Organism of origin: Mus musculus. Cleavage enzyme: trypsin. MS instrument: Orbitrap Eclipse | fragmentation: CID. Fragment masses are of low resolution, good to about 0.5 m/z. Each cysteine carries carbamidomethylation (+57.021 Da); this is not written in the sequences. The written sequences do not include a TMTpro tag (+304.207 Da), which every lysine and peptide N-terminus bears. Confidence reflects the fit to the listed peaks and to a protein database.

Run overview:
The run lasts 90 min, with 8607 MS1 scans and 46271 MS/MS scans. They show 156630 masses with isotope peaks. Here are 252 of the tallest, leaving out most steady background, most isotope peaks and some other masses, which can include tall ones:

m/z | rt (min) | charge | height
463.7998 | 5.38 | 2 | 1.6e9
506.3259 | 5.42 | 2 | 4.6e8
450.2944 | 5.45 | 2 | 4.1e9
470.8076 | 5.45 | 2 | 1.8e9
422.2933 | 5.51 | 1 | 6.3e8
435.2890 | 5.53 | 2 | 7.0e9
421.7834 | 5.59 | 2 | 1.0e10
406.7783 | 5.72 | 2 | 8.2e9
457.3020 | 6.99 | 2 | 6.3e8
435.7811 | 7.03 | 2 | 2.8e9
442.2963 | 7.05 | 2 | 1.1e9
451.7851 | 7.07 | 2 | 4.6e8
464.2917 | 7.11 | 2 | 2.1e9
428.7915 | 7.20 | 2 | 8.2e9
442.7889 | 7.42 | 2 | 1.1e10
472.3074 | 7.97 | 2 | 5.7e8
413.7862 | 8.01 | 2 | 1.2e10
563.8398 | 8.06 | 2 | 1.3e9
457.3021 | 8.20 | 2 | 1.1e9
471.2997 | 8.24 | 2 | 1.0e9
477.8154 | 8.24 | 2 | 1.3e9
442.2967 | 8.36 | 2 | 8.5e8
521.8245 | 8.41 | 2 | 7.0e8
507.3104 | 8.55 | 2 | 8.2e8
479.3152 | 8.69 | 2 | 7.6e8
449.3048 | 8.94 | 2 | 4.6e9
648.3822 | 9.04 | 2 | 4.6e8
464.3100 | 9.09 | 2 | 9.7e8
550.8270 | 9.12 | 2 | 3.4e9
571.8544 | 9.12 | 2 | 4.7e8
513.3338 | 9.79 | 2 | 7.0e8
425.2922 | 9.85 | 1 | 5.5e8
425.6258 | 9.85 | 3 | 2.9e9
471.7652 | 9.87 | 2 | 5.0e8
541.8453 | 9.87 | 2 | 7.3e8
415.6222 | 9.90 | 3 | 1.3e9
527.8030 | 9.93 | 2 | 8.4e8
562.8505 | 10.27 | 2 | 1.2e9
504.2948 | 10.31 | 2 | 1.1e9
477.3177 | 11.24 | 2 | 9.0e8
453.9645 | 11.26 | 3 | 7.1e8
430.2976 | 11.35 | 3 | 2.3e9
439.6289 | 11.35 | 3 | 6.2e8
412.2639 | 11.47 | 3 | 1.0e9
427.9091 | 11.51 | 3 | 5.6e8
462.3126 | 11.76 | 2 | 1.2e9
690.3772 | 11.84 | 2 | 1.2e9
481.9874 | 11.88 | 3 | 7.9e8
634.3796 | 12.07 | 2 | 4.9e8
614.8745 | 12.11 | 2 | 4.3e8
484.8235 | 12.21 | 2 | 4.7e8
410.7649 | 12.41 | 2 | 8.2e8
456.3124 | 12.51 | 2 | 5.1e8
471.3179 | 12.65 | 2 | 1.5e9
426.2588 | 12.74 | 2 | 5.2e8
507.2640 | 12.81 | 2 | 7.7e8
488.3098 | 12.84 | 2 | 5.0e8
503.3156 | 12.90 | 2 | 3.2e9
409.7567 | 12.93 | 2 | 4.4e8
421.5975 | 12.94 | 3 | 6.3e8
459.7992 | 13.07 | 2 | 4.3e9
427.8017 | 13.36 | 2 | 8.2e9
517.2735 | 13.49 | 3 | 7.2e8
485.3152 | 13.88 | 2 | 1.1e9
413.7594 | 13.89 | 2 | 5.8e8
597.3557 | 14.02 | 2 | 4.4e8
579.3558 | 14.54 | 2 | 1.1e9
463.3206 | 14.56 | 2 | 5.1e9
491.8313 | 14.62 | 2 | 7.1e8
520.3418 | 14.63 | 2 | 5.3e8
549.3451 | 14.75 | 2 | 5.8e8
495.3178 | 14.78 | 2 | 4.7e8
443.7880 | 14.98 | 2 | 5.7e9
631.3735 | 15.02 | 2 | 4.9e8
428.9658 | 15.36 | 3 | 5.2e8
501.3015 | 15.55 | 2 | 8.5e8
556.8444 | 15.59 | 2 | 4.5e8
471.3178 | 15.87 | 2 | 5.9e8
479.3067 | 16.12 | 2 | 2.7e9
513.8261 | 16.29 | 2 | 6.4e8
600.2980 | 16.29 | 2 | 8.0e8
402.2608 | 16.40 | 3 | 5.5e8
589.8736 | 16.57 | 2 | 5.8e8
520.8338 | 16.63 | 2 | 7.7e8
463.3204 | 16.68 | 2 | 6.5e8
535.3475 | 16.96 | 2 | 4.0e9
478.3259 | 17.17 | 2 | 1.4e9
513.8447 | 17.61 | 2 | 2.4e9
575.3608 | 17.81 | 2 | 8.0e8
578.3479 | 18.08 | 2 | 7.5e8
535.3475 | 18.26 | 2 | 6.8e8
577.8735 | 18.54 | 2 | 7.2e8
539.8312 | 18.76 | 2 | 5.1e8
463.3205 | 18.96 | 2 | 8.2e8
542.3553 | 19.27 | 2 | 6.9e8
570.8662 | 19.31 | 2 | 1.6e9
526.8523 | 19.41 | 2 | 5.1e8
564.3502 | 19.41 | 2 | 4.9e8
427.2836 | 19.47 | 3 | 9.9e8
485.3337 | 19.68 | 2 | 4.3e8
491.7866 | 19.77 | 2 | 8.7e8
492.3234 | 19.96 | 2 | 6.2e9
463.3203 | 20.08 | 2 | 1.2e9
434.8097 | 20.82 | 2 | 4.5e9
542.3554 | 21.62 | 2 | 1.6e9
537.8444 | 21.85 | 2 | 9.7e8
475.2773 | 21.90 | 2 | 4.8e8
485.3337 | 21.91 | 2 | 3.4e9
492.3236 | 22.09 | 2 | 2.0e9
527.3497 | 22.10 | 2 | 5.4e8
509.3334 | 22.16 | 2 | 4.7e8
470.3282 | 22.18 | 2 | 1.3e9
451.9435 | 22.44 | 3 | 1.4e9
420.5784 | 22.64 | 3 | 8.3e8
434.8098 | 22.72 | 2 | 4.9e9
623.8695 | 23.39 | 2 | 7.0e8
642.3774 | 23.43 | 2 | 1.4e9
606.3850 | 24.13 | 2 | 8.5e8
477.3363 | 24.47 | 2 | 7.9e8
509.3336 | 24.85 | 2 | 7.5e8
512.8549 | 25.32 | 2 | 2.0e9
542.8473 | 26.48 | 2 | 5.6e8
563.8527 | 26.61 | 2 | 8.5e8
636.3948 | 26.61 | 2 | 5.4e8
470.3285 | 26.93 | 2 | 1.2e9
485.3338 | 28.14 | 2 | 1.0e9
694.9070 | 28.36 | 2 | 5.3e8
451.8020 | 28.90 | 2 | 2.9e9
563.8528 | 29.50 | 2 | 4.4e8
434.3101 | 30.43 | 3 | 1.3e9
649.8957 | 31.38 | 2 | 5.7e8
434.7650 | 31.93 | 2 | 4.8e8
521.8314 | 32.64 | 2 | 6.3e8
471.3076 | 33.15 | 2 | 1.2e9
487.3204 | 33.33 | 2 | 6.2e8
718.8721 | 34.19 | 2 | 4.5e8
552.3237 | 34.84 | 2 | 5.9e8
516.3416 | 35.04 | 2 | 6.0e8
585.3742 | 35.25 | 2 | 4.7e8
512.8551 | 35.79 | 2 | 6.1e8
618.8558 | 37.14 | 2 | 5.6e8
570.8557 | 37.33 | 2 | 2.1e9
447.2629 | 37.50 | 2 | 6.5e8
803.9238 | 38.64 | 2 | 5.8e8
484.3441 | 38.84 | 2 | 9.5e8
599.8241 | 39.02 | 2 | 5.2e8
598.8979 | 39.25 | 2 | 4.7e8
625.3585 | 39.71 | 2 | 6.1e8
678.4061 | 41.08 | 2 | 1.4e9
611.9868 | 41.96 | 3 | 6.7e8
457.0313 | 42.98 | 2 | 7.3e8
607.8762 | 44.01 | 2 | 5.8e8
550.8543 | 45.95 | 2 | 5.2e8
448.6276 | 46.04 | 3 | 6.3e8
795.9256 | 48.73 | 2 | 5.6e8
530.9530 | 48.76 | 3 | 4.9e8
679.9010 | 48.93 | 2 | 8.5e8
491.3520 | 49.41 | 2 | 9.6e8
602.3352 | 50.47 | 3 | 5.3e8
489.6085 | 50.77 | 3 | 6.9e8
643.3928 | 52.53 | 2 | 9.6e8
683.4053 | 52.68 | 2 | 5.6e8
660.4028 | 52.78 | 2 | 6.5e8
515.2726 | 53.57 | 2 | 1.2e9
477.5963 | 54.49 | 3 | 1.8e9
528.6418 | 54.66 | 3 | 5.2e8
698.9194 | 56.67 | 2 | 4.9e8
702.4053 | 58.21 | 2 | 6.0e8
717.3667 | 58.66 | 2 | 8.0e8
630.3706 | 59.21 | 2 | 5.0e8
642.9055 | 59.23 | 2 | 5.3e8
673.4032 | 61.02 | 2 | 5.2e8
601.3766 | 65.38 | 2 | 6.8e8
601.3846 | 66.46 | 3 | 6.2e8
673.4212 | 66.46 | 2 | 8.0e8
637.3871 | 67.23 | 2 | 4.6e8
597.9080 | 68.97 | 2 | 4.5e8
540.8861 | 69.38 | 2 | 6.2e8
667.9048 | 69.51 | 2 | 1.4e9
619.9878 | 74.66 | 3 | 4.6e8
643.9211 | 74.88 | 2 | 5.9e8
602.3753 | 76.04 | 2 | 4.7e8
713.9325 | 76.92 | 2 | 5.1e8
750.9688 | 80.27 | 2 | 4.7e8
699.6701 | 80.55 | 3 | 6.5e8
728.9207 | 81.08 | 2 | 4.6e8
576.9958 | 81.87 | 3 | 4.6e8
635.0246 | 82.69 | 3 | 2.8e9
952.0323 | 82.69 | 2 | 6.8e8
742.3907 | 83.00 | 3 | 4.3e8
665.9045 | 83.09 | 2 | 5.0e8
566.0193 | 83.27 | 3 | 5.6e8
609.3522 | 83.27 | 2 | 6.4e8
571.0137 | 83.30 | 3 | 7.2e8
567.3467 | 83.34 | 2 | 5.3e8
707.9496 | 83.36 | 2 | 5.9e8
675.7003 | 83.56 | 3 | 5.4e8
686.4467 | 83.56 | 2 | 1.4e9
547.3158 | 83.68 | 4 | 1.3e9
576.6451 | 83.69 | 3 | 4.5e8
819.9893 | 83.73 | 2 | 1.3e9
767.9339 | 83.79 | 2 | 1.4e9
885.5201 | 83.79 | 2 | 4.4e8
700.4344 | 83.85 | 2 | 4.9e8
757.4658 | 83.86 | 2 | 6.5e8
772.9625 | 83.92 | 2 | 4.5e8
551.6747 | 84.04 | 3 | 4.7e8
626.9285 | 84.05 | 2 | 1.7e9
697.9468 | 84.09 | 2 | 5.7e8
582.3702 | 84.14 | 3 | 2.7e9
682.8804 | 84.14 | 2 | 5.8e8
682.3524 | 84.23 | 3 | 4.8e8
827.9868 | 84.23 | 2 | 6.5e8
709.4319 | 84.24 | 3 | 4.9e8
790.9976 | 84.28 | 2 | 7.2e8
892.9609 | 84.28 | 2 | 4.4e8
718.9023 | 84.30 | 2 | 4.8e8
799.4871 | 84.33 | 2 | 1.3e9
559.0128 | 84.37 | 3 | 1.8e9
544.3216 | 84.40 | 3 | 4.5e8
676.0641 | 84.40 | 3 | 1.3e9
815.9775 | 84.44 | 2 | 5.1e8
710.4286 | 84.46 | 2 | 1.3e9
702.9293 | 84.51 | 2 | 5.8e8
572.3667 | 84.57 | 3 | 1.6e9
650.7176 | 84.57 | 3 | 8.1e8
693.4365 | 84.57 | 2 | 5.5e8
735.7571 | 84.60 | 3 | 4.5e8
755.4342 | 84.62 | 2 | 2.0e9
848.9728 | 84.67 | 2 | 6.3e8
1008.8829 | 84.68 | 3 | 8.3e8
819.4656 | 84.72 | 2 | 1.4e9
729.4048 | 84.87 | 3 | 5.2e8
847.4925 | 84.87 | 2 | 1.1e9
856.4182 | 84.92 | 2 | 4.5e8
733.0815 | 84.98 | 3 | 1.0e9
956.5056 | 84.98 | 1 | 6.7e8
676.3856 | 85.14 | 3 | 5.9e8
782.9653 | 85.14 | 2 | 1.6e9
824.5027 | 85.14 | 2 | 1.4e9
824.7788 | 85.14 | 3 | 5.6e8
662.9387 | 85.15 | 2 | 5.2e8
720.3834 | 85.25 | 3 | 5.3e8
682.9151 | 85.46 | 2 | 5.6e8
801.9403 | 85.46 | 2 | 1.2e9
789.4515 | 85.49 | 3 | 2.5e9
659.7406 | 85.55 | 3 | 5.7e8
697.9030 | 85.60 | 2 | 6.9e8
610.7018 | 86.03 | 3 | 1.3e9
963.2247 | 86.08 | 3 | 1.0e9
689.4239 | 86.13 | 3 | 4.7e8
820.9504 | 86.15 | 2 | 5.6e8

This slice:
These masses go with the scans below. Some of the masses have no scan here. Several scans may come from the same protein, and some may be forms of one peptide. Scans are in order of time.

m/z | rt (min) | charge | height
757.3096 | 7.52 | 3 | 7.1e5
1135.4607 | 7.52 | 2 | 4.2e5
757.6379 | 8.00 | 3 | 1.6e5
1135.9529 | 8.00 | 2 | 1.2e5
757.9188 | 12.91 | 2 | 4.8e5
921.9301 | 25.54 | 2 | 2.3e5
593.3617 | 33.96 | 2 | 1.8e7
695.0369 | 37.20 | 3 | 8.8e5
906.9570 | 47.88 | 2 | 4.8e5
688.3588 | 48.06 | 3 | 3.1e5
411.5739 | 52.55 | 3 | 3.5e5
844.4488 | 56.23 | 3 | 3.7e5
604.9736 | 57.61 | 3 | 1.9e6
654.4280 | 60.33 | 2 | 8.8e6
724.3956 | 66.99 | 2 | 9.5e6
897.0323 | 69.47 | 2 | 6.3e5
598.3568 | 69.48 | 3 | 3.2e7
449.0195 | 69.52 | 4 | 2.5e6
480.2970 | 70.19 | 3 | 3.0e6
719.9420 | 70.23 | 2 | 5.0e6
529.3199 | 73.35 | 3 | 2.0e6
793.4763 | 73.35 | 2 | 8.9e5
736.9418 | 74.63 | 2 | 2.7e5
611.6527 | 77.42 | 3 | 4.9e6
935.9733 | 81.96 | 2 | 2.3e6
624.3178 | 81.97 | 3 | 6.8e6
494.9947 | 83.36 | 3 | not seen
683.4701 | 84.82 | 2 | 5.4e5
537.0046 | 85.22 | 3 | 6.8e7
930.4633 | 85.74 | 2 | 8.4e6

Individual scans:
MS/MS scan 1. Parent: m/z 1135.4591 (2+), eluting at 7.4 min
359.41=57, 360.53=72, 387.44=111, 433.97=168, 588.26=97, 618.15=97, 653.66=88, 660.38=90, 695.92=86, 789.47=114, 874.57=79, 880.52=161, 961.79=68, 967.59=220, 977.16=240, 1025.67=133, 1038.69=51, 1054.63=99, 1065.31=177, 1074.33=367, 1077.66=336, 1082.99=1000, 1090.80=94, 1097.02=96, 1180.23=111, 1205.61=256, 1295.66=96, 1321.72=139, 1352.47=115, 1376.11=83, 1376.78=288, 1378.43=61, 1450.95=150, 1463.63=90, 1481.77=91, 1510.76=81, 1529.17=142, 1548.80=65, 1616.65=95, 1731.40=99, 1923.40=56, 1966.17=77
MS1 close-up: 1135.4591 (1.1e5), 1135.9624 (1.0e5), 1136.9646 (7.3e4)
Matched peaks:
1082.99,b17++
1074.33,b17-H2O++ or b17-NH3++
1205.61,b8+
1065.31,y10+
433.97,b1+
1025.67,b16++
789.47,b4+
1180.23,y11+
618.15,y6-H2O+
1295.66,y12+
1616.65,b12-H2O+
1481.77,y14+
1463.63,y14-H2O+
660.38,b3+
Rank 1: EPEEGEDDRDSANGEDDS
ID confidence: 99%
Alternatives: none found

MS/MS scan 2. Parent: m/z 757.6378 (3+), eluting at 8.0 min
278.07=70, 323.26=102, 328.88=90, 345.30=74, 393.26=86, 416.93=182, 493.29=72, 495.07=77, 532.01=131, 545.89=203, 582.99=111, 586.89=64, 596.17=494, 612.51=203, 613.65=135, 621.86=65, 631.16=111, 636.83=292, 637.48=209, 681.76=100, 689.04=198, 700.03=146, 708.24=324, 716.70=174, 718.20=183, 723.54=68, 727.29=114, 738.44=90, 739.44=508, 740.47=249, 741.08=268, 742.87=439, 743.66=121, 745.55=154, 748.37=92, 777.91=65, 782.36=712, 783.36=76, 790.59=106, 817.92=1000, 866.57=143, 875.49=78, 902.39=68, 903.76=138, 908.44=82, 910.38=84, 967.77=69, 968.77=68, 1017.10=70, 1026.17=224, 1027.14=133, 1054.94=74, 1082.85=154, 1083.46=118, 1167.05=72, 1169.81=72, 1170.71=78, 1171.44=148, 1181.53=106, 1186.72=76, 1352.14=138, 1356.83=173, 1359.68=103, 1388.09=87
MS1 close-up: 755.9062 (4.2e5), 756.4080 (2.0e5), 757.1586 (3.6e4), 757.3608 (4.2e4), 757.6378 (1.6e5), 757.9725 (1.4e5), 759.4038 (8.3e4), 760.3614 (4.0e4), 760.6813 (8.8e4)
Matched peaks:
817.92,b12++
782.36,b11++
708.24,y7+
1026.17,b16++
866.57,b13-H2O++
903.76,b14++
1083.46,b17++
1181.53,y11+
681.76,b9++
910.38,y9+
875.49,b13++
1017.10,b16-H2O++
Rank 1: EPEEGEDDRDSAN[Deamidated]GEDDS
ID confidence: 90%
Alternatives: none found

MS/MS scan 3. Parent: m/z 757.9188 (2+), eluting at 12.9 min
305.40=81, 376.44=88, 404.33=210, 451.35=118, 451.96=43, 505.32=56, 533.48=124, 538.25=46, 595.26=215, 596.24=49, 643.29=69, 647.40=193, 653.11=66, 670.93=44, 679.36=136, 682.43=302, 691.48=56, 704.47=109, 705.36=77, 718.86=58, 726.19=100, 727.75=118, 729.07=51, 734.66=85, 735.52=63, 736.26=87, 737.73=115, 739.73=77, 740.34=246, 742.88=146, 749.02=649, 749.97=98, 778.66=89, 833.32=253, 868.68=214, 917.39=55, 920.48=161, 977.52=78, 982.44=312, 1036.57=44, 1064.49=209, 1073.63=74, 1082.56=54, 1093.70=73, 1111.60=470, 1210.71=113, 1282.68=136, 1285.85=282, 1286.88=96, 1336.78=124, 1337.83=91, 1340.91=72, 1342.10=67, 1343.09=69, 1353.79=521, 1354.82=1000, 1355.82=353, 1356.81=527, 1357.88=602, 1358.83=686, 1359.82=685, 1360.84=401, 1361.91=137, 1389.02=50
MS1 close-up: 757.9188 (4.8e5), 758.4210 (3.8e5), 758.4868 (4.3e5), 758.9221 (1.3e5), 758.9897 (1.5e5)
Matched peaks:
749.02,p-H2O++
1111.60,y8+
982.44,y7+
682.43,y4+
833.32,b5+
595.26,y3+
868.68,y6+
404.33,b1+
1064.49,b8+
647.40,b3+
920.48,b6+
533.48,b2+
451.35,y1+
704.47,b4+
376.44,a1+
977.52,b7+
1093.70,y8-H2O+
505.32,a2+
596.24,y3+ iso1
538.25,y2+
1036.57,a8+
Rank 1: VENGESGSK
ID confidence: 99%
Alternatives: none found

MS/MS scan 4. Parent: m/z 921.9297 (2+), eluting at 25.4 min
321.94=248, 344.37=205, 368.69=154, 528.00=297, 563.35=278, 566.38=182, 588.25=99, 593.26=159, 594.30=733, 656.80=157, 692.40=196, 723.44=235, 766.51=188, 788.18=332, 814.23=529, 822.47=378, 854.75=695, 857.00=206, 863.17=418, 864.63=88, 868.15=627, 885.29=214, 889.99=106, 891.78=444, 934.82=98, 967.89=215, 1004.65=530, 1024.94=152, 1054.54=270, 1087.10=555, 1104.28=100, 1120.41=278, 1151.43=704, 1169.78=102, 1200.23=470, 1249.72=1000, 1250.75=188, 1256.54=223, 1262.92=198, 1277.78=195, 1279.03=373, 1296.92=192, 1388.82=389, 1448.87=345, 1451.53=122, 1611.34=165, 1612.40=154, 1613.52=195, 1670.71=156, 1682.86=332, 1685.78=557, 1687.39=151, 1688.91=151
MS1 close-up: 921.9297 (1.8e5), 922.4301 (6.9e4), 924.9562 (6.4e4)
Matched peaks:
1249.72,y11+
594.30,b3+
1151.43,b8+
1004.65,b7-H2O+
822.47,b5+
563.35,y5+
1120.41,y10+
723.44,b4+
692.40,y6+
1250.75,y11+ iso1
566.38,a3+
1451.53,y13+
Rank 1: SSDEVSLEESEDGR
ID confidence: 99%
Alternatives: none found

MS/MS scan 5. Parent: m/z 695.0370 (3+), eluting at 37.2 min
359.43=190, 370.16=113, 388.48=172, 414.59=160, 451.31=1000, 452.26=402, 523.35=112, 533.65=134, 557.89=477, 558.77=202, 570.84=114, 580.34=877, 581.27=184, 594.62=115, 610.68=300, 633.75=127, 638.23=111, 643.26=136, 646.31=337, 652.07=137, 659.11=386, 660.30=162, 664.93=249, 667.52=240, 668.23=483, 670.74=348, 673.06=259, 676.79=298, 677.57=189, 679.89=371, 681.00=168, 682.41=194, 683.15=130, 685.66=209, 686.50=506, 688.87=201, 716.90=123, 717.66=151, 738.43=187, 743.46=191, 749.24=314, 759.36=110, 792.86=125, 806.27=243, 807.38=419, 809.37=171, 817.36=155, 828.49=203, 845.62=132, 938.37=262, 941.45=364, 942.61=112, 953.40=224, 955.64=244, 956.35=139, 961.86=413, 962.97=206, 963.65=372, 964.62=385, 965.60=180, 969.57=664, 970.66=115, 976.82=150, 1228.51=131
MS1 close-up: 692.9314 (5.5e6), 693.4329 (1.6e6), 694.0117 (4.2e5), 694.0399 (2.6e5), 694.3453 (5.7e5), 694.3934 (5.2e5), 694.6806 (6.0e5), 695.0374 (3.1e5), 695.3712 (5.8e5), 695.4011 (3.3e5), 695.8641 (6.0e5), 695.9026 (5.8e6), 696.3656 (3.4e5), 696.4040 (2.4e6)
Matched peaks:
451.31,y1+
580.34,y2+
969.57,b6+
668.23,y9++
557.89,y7++
452.26,y1+ iso1
749.24,b4+
806.27,b5+
828.49,y4-NH3+
743.46,b11-H2O++
359.43,y3++
581.27,y2+ iso1
817.36,b12++
533.65,b7++
845.62,y4+
970.66,b6+ iso1
Rank 1: SLS[Formyl]EGYPTAQHEK
ID confidence: 55%
Alternatives: S[Formyl]LSEGYPTAQHEK (30%)

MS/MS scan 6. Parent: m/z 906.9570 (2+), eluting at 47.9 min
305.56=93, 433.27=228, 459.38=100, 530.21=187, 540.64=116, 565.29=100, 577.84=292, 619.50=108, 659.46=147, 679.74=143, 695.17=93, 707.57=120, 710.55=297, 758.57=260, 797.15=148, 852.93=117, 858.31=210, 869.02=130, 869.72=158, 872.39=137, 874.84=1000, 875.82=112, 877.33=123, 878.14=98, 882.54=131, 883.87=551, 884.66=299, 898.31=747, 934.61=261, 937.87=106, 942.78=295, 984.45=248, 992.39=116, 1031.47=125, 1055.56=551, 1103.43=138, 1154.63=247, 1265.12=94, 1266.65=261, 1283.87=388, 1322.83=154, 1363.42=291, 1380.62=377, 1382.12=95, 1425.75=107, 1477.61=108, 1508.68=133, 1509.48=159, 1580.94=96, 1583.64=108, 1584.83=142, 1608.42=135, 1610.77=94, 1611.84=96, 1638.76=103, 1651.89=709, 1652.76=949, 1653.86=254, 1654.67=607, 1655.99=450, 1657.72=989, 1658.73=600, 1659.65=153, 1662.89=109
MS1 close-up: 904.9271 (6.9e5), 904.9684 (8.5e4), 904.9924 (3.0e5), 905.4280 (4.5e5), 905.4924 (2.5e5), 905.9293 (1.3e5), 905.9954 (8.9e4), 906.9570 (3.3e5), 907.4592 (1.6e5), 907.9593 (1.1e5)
Matched peaks:
898.31,p-H2O++
1055.56,b6+
1283.87,b8+
1380.62,y12+
710.55,b3+
1266.65,y11+
758.57,y7+
1154.63,b7+
433.27,b1+
530.21,y5+ or b2-NH3+
659.46,y6+
1103.43,y10+
1425.75,b10+
1638.76,b12+
459.38,y4+
Rank 1: QNYST[Formyl]EVEAAVNR
ID confidence: 70%
Alternatives: QNYS[Formyl]TEVEAAVNR (10%)

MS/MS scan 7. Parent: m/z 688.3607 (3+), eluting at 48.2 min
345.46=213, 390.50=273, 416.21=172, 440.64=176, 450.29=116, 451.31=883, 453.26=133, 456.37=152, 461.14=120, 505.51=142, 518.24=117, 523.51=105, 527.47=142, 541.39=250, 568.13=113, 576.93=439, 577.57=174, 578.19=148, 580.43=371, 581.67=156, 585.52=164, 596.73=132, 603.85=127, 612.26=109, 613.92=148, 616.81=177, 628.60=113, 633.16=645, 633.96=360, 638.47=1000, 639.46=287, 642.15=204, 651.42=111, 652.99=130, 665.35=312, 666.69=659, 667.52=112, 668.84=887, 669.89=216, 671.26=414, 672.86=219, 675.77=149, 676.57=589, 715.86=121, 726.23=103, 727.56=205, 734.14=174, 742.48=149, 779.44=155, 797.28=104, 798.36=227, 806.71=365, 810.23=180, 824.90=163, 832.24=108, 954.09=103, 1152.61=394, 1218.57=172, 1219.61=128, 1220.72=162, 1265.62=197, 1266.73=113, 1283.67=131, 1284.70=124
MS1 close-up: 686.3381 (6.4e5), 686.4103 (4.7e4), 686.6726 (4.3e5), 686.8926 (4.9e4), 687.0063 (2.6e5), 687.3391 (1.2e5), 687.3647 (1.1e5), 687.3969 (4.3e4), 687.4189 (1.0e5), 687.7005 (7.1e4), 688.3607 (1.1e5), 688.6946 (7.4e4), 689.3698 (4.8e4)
Matched peaks:
668.84,b10++
451.31,y1+
633.16,b9++
576.93,b8++
1152.61,b8+
580.43,y2+
806.71,b12++
665.35,y9++
541.39,b7++
798.36,y4+
727.56,y3+
1265.62,b9+
456.37,y5++
742.48,b11++
527.47,y7++
1266.73,b9+ iso1
Rank 1: TQEAM[Oxidation]EAALAM[Oxidation]EK
ID confidence: 99%
Alternatives: none found

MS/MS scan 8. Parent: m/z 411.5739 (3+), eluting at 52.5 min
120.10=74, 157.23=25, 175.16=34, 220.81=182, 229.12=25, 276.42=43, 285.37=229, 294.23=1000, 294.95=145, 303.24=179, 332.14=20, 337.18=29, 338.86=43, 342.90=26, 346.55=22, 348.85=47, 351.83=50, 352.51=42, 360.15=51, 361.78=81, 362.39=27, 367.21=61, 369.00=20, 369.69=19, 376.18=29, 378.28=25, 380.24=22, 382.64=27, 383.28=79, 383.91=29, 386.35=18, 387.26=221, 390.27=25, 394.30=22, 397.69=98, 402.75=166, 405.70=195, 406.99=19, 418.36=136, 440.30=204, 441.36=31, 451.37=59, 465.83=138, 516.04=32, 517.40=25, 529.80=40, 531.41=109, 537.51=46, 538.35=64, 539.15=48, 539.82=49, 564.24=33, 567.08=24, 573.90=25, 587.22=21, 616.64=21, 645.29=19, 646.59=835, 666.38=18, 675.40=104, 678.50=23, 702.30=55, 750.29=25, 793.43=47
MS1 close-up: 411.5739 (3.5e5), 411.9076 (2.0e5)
Matched peaks:
294.23,y4++
646.59,b3+
440.30,y3+
405.70,p-H2O+++
220.81,y3++
303.24,y2+
465.83,b5++
418.36,b1+
531.41,b2+
397.69,b4++
120.10,F immonium
702.30,y5+
351.83,y5++
529.80,b6++
175.16,y1+
441.36,y3+ iso1
Rank 1: ILDFHQR
ID confidence: 99%
Alternatives: none found

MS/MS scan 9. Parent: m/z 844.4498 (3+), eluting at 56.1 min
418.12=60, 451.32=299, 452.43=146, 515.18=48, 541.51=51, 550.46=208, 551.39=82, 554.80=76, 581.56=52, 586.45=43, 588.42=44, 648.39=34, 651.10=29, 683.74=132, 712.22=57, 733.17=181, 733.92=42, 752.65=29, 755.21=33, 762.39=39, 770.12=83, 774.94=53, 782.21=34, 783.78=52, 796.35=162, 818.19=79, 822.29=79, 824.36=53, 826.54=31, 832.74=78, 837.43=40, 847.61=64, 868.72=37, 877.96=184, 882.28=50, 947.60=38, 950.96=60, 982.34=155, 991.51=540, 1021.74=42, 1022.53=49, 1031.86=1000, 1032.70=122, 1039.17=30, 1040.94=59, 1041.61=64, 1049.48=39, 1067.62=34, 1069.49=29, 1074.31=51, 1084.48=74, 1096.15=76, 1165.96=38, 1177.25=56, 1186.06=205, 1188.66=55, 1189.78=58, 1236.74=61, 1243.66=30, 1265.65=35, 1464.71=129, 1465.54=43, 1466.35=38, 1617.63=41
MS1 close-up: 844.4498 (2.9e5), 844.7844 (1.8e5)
Matched peaks:
1031.86,b16-H2O++
451.32,y1+
550.46,y2+
733.17,b10++
796.35,b4+
982.34,b15-H2O++
683.74,b9++
1464.71,b10+
551.39,y2+ iso1
1236.74,b8+
712.22,y10++
1465.54,b10+ iso1
1021.74,b6+
947.60,y6-H2O+
Rank 1: FESQPQSQEVTEGQTVK as its M+1 isotope
ID confidence: 95%
Alternatives: none found

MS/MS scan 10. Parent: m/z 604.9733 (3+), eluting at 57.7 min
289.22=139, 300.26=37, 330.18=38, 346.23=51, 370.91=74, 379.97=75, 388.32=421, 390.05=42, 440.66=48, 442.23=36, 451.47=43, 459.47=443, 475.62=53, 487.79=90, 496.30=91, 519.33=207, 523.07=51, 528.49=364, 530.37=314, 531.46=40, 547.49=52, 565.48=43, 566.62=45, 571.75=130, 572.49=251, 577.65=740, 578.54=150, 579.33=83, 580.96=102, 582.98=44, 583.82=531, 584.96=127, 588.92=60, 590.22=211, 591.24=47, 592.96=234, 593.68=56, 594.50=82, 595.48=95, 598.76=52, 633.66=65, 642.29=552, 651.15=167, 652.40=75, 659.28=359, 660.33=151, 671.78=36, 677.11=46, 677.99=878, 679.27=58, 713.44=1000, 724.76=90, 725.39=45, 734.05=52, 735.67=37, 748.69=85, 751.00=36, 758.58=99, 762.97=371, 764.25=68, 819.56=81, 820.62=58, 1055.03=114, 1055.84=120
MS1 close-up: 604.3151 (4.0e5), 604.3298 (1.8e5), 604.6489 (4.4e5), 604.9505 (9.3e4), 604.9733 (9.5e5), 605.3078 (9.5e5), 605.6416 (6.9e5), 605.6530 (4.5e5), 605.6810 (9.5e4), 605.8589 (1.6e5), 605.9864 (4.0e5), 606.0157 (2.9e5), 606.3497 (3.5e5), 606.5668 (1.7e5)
Matched peaks:
713.44,b10++
677.99,b9++
577.65,b7++
642.29,b8++
459.47,y4+
388.32,y3+
762.97,b11++
528.49,b6++
659.28,y6+
530.37,y5+
519.33,a2+ or b6-H2O++
660.33,y6+ iso1
289.22,y2+
758.58,y7+
379.97,y7++
547.49,b2+
531.46,y5+ iso1
330.18,y6++
Rank 1: QNYS[Formyl]TEVEAAVNR
ID confidence: 50%
Alternatives: QNYST[Formyl]EVEAAVNR (40%)

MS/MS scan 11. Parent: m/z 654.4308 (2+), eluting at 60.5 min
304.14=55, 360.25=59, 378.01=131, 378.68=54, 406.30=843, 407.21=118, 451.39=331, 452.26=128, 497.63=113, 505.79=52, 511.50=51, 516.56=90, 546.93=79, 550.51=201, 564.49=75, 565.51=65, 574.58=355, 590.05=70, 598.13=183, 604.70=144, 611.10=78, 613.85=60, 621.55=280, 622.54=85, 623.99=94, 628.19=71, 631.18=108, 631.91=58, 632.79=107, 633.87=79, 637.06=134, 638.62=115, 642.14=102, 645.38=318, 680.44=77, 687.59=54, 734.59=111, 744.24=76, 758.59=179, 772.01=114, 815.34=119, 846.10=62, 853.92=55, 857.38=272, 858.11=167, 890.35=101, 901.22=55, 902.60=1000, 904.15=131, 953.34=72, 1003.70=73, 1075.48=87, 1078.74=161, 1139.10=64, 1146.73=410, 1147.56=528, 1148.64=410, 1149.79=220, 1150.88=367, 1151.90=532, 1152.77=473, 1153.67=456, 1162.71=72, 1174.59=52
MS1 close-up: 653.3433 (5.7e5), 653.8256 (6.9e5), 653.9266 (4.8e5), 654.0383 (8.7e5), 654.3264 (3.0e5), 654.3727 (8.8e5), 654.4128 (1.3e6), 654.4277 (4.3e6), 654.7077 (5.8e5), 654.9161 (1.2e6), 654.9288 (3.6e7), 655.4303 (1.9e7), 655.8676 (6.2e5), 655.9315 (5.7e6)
Matched peaks:
902.60,y6+
406.30,b1+
574.58,b3+
451.39,y1+
645.38,p-H2O++
621.55,y3+
550.51,y2+
758.59,b5+
452.26,y1+ iso1
407.21,b1+ iso1
734.59,y4+
622.54,y3+ iso1
687.59,b4+
Rank 1: TPALAVK
ID confidence: 90%
Alternatives: none found

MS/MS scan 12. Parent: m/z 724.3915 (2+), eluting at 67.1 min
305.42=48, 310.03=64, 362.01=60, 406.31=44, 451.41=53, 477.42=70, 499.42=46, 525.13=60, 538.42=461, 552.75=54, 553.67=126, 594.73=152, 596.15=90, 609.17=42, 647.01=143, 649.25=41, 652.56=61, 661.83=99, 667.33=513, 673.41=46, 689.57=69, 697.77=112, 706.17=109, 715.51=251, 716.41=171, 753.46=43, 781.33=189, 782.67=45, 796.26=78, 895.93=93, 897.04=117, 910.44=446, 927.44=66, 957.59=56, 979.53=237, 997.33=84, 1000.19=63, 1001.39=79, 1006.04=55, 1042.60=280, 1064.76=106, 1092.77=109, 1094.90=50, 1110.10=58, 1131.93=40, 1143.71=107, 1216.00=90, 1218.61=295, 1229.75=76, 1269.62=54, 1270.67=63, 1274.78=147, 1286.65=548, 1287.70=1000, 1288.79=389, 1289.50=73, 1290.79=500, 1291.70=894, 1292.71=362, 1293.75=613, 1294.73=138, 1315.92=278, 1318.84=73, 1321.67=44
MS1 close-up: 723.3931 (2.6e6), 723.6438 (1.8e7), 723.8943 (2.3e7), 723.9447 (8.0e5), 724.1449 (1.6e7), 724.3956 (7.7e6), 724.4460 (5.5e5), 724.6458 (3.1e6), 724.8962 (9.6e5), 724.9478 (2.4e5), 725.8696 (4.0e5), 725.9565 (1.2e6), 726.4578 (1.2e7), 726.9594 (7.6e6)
Matched peaks:
667.33,y5+
538.42,y4+
910.44,b5+
1042.60,y8+
715.51,p-H2O++
979.53,b6-H2O+
781.33,b4+
1092.77,b7-H2O+
997.33,b6+
652.56,b3+
451.41,y3+
406.31,b1+
753.46,a4+
649.25,y5-H2O+
Rank 1: TFVEESIYR
ID confidence: 99%
Alternatives: none found

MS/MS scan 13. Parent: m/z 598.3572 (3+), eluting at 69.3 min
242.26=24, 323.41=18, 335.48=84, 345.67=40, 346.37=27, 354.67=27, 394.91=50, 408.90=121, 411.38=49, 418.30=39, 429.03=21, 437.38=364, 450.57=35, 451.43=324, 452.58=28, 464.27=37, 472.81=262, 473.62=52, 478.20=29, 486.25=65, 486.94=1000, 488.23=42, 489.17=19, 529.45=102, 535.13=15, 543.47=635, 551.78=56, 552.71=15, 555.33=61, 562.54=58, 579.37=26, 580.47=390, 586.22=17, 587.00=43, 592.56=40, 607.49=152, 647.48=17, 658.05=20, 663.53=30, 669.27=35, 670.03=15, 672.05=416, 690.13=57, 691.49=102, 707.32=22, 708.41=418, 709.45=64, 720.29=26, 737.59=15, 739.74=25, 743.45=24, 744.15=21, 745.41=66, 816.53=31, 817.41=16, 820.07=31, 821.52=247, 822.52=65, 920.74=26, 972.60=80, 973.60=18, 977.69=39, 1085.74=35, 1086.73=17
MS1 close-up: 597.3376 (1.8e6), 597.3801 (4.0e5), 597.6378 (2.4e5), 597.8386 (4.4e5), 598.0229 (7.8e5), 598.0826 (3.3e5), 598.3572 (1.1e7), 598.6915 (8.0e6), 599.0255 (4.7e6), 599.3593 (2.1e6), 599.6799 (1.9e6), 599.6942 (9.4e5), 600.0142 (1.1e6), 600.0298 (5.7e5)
Matched peaks:
486.94,b6++
543.47,b7++
708.41,y3+
672.05,b9++
580.47,y2+
437.38,b5++
451.43,y1+
821.52,y4+
607.49,b8++
408.90,b4++
691.49,y3-NH3+
335.48,b3++
972.60,b6+
822.52,y4+ iso1
709.45,y3+ iso1
555.33,b2+
411.38,y4++
418.30,b1+
977.69,y6+
1085.74,b7+
816.53,b4+
452.58,y1+ iso1
920.74,y5+
973.60,b6+ iso1
1086.73,b7+ iso1
817.41,b4+ iso1
Rank 1: IHNFGVIQEK
ID confidence: 99%
Alternatives: none found

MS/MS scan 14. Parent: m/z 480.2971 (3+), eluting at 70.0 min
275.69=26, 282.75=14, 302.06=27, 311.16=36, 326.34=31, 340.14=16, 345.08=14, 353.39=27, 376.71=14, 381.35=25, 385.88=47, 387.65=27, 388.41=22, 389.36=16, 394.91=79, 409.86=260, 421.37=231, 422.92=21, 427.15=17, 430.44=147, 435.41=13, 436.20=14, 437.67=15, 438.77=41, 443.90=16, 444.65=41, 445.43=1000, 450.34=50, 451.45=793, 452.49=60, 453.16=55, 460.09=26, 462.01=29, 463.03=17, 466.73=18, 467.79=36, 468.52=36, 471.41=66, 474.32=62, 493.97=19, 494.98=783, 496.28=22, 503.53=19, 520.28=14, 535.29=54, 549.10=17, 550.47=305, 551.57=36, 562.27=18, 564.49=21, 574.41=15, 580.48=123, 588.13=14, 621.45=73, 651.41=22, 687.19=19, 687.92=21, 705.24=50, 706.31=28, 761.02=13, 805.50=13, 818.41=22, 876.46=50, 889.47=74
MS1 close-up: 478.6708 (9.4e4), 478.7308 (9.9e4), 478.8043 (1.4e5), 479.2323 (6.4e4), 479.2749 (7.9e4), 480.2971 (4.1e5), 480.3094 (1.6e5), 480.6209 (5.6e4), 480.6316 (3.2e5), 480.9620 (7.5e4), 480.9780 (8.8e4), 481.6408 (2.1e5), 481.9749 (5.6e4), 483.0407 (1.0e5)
Matched peaks:
445.43,b6++
451.45,y1+
494.98,b7++
550.47,y2+
409.86,b5++
889.47,b6+
621.45,y3+
452.49,y1+ iso1
551.57,y2+ iso1
818.41,b5+
Rank 1: ADVDLAVK
ID confidence: 98%
Alternatives: none found

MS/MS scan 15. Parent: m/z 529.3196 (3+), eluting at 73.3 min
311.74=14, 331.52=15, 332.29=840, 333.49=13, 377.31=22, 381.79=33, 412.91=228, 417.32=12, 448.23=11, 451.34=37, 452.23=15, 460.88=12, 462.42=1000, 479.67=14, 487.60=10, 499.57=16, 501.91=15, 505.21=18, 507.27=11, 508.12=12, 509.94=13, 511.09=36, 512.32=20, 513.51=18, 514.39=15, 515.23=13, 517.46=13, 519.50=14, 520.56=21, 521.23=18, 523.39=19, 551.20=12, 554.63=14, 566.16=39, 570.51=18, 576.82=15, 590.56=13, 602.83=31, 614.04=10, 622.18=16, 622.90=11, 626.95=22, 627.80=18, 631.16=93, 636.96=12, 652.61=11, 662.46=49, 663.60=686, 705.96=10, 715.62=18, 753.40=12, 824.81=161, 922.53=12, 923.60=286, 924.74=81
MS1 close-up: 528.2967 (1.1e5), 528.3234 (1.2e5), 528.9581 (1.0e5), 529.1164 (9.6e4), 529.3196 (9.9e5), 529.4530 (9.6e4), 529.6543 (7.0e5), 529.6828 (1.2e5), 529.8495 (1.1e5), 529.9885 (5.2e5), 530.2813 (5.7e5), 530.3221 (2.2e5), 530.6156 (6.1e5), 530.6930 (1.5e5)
Matched peaks:
462.42,b6++
332.29,y3++
663.60,y3+
923.60,b6+
412.91,b5++
824.81,b5+
924.74,b6+ iso1
566.16,y2+
451.34,y1+
511.09,b7++
381.79,y4++
377.31,b4++
452.23,y1+ iso1
Rank 1: VSVYAVPDK
ID confidence: 99%
Alternatives: none found

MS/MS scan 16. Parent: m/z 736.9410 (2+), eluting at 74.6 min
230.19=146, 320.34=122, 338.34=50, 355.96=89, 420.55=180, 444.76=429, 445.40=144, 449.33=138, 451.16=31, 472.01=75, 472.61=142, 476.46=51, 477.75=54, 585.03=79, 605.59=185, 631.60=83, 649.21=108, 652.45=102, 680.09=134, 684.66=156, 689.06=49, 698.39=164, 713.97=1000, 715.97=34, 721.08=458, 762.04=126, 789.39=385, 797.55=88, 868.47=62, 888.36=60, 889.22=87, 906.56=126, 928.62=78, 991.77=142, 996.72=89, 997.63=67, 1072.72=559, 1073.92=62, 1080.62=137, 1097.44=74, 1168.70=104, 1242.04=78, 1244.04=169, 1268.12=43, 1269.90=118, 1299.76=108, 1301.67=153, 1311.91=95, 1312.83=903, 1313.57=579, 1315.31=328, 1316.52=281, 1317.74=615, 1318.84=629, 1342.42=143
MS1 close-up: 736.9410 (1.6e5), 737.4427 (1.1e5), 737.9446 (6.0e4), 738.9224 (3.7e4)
Matched peaks:
1072.72,b8+
789.39,b5+
605.59,b3+
684.66,y6+
472.61,y4+
449.33,a2+
996.72,y9+
797.55,y7+
997.63,y9+ iso1
Rank 1: ATQALVLAPT[Formyl]R
ID confidence: 85%
Alternatives: none found

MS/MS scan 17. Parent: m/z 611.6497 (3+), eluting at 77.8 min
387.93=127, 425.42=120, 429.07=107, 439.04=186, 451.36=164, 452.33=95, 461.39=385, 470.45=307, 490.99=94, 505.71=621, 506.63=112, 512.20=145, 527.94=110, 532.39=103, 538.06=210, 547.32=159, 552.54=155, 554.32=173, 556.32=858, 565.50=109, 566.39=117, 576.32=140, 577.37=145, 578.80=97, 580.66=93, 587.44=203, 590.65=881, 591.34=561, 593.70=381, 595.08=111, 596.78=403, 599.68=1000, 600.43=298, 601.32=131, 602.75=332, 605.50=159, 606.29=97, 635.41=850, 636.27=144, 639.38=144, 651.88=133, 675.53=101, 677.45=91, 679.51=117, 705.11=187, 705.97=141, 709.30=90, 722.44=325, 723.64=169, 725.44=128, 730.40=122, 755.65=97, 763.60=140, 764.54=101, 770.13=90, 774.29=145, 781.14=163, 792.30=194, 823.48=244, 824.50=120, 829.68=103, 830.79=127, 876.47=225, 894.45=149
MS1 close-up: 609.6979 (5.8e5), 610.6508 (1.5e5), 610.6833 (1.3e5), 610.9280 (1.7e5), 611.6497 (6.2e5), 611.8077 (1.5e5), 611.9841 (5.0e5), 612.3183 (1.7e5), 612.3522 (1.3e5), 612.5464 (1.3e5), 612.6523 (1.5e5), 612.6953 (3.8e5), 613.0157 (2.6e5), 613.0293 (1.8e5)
Matched peaks:
599.68,b9++
556.32,b8++
635.41,y5+
505.71,b7++
722.44,y6+
823.48,y7+
792.30,b5+
705.11,b11++
723.64,y6+ iso1
894.45,y8+
636.27,y5+ iso1
576.32,b3+
425.42,y3+
824.50,y7+ iso1
Rank 1: EAAESFATSPLSYR
ID confidence: 99%
Alternatives: none found

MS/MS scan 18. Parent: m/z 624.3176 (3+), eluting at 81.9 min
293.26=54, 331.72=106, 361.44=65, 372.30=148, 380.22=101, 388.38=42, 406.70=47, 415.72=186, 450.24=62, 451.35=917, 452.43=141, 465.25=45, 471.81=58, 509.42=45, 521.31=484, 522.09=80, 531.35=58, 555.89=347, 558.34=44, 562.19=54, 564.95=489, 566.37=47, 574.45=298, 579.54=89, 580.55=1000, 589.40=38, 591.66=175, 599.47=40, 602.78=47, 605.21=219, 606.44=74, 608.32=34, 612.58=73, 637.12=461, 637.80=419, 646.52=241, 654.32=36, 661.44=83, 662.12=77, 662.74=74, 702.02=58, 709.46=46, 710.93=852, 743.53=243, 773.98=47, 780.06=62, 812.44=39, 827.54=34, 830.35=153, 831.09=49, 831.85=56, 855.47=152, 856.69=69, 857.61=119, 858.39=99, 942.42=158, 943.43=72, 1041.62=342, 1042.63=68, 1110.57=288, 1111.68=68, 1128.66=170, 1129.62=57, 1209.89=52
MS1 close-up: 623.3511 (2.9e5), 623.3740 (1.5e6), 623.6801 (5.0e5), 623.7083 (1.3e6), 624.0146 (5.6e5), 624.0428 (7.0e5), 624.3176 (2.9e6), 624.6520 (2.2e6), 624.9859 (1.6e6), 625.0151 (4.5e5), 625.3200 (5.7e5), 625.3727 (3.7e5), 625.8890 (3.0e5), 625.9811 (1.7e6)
Matched peaks:
580.55,y2+ or y7++
451.35,y1+
710.93,b9++
564.95,b7++
521.31,b6++
555.89,b7-H2O++
1041.62,b6+
1110.57,b7-H2O+
743.53,y3+
646.52,b8++
415.72,y4++
1128.66,b7+
942.42,b5+
830.35,y4+
372.30,y3++
452.43,y1+ iso1
943.43,b5+ iso1
1111.68,b7-H2O+ iso1
1042.63,b6+ iso1
471.81,b5++
1129.62,b7+ iso1
465.25,y5++
812.44,y4-H2O+
827.54,b4+
Rank 1: EMFDDVSYEK
ID confidence: 99%
Alternatives: none found

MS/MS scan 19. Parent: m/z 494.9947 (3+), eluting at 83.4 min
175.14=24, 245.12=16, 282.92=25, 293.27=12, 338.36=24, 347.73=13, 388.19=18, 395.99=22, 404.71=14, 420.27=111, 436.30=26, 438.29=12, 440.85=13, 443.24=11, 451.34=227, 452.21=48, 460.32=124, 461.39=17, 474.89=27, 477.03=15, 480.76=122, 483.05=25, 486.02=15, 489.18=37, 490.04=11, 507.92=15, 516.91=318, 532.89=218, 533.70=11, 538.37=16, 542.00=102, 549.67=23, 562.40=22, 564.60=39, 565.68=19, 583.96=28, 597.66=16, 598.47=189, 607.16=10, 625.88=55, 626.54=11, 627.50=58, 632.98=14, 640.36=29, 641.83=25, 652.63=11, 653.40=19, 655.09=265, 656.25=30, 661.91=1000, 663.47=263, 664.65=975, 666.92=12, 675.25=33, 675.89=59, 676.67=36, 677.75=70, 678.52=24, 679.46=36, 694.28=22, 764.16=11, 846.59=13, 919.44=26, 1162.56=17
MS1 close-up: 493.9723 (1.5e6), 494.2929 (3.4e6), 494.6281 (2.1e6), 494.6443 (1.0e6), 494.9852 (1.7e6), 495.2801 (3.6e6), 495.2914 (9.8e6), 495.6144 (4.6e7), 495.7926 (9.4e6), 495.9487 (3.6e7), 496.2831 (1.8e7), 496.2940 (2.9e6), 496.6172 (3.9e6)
Matched peaks:
516.91,b6++
451.34,y1+
460.32,b5++
452.21,y1+ iso1
564.60,y2+
489.18,p-H2O+++
282.92,y2++
338.36,b3++
562.40,b2+
565.68,y2+ iso1
Rank 1: RTLLMIK
ID confidence: 90%
Alternatives: none found

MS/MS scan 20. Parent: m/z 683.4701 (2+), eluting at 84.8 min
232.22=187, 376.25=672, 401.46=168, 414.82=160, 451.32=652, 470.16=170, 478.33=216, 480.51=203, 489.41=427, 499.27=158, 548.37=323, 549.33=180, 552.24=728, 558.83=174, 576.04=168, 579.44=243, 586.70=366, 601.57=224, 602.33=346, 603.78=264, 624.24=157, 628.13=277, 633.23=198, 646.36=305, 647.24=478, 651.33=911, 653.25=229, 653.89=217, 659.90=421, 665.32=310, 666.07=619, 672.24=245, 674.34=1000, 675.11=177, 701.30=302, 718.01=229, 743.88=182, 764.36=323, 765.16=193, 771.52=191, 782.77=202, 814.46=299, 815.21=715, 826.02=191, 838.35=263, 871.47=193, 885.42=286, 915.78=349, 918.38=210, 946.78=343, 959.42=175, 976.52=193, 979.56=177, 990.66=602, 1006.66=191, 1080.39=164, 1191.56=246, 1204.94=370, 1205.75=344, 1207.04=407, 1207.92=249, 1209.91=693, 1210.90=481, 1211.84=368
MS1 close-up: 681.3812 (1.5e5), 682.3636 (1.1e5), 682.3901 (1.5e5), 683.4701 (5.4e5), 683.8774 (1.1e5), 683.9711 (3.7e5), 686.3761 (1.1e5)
Matched peaks:
674.34,p-H2O++
552.24,y2+
376.25,b1+
451.32,y1+
990.66,y6+
489.41,b2+
915.78,b6+
602.33,b3+
764.36,y4+
665.32,y3+
701.30,b4+
814.46,b5+
765.16,y4+ iso1
Rank 1: AIIVLTK
ID confidence: 98%
Alternatives: none found

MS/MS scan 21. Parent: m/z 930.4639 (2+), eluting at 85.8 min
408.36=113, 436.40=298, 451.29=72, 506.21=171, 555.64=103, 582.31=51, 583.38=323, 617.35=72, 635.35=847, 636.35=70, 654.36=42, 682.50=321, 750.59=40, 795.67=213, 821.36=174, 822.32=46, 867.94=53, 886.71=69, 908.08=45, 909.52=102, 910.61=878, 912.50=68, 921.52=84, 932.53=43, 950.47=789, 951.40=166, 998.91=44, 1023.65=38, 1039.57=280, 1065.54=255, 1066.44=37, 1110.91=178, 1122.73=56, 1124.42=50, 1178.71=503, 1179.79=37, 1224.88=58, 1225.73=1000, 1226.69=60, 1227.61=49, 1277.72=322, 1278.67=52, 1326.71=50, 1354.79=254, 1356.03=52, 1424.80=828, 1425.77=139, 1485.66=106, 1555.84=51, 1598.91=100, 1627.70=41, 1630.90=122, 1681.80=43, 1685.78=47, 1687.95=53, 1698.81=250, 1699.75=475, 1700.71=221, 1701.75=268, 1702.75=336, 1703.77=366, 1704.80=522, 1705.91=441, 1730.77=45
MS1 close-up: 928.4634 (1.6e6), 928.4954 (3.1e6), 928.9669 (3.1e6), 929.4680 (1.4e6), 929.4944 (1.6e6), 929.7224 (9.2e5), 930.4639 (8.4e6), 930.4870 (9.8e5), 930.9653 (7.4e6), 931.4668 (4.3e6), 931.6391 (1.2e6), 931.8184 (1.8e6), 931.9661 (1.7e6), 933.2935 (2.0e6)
Matched peaks:
1225.73,b8+
910.61,b5+
635.35,y5+
1424.80,y12+
950.47,y8+
1178.71,y10+
583.38,b2+
1277.72,y11+
682.50,b3+
436.40,b1+
1039.57,b6+
1065.54,y9+
1354.79,b9+
795.67,b4+
1110.91,b7+
821.36,y7+
506.21,y4+
951.40,y8+ iso1
1425.77,y12+ iso1
408.36,a1+
1485.66,b10+
555.64,a2+
1598.91,b11+
921.52,p-H2O++
617.35,y5-H2O+
636.35,y5+ iso1
1226.69,b8+ iso1
1278.67,y11+ iso1
1326.71,a9+
1685.78,b12+
822.32,y7+ iso1
932.53,y8-H2O+
654.36,a3+
750.59,y6+
1179.79,y10+ iso1
1066.44,y9+ iso1
Rank 1: MFVLDEADEMLSR
ID confidence: 99%
Alternatives: none found

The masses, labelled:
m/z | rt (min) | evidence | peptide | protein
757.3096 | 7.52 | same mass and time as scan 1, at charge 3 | EPEEGEDDRDSANGEDDS | Hnrnpc
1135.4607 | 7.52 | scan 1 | EPEEGEDDRDSANGEDDS | Hnrnpc
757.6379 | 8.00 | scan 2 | EPEEGEDDRDSAN[Deamidated]GEDDS | Hnrnpc
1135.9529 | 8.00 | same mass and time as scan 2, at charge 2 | EPEEGEDDRDSAN[Deamidated]GEDDS | Hnrnpc
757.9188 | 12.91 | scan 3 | VENGESGSK | Mylk
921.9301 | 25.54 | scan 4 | SSDEVSLEESEDGR | Farp2
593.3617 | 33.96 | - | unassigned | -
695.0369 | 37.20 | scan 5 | SLS[Formyl]EGYPTAQHEK (site uncertain) | Acadvl
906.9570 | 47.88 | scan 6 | QNYST[Formyl]EVEAAVNR (uncertain) | Ftl1, if the peptide is right
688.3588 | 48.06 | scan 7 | TQEAM[Oxidation]EAALAM[Oxidation]EK | Ftl1
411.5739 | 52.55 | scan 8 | ILDFHQR | Farp2
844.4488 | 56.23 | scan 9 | FESQPQSQEVTEGQTVK as its M+1 isotope | Mylk
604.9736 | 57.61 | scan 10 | QNYS[Formyl]TEVEAAVNR (site uncertain) | Ftl1
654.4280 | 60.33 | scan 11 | TPALAVK | Slc40a1
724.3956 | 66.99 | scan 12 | TFVEESIYR | Aldh1b1
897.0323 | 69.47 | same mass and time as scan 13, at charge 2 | IHNFGVIQEK | Acadvl
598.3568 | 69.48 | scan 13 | IHNFGVIQEK | Acadvl
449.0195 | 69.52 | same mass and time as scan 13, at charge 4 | IHNFGVIQEK | Acadvl
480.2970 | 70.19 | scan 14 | ADVDLAVK | Aldh1b1
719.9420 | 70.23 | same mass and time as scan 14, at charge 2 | ADVDLAVK | Aldh1b1
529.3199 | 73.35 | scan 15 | VSVYAVPDK | Erap1
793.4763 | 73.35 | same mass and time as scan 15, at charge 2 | VSVYAVPDK | Erap1
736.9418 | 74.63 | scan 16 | ATQALVLAPT[Formyl]R | Eif4a1
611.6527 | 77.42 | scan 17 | EAAESFATSPLSYR | Pklr
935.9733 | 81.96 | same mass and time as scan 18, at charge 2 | EMFDDVSYEK | Erap1
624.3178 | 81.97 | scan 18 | EMFDDVSYEK | Erap1
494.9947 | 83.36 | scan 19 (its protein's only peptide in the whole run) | RTLLMIK | Peak1 (rests on one peptide)
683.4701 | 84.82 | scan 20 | AIIVLTK | Pklr (or a close relative)
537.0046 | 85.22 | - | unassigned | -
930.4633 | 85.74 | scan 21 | MFVLDEADEMLSR | Eif4a1 (or a close relative)

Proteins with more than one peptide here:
- Scans 3 and 9: 2 peptides of Myosin light chain kinase, smooth muscle (Mylk, Q6PDN3). These scans cover residues 404-420 and 1308-1316 of its 1941 residues.
- Scans 4 and 8: 2 peptides of FERM, ARHGEF and pleckstrin domain-containing protein 2 (Farp2, Q91VS8). These scans cover residues 200-206 and 879-892 of its 1065 residues.
- Scans 5 and 13: 2 peptides of Very long-chain specific acyl-CoA dehydrogenase, mitochondrial (Acadvl, P50544). These scans cover residues 374-383 and 589-601 of its 656 residues.
- Scans 7 and 10: 2 peptides of Ferritin light chain 1 (Ftl1, P29391). These scans cover residues 7-19 and 93-105 of its 183 residues. Scan 6 may belong here too.
- Scans 12 and 14: 2 peptides of Aldehyde dehydrogenase X, mitochondrial (Aldh1b1, Q9CZS1). These scans cover residues 76-83 and 327-335 of its 519 residues.
- Scans 15 and 18: 2 peptides of Endoplasmic reticulum aminopeptidase 1 (Erap1, Q9EQH2). These scans cover residues 256-264 and 420-429 of its 930 residues.
- Scans 16 and 21: 2 peptides of Eukaryotic initiation factor 4A-I (Eif4a1, P60843). These scans cover residues 100-110 and 178-190 of its 406 residues. 1 of the peptides could also come from a close relative.
- Scans 17 and 20: 2 peptides of Pyruvate kinase PKLR (Pklr, P53657). These scans cover residues 136-149 and 470-476 of its 574 residues. 1 of the peptides could also come from a close relative.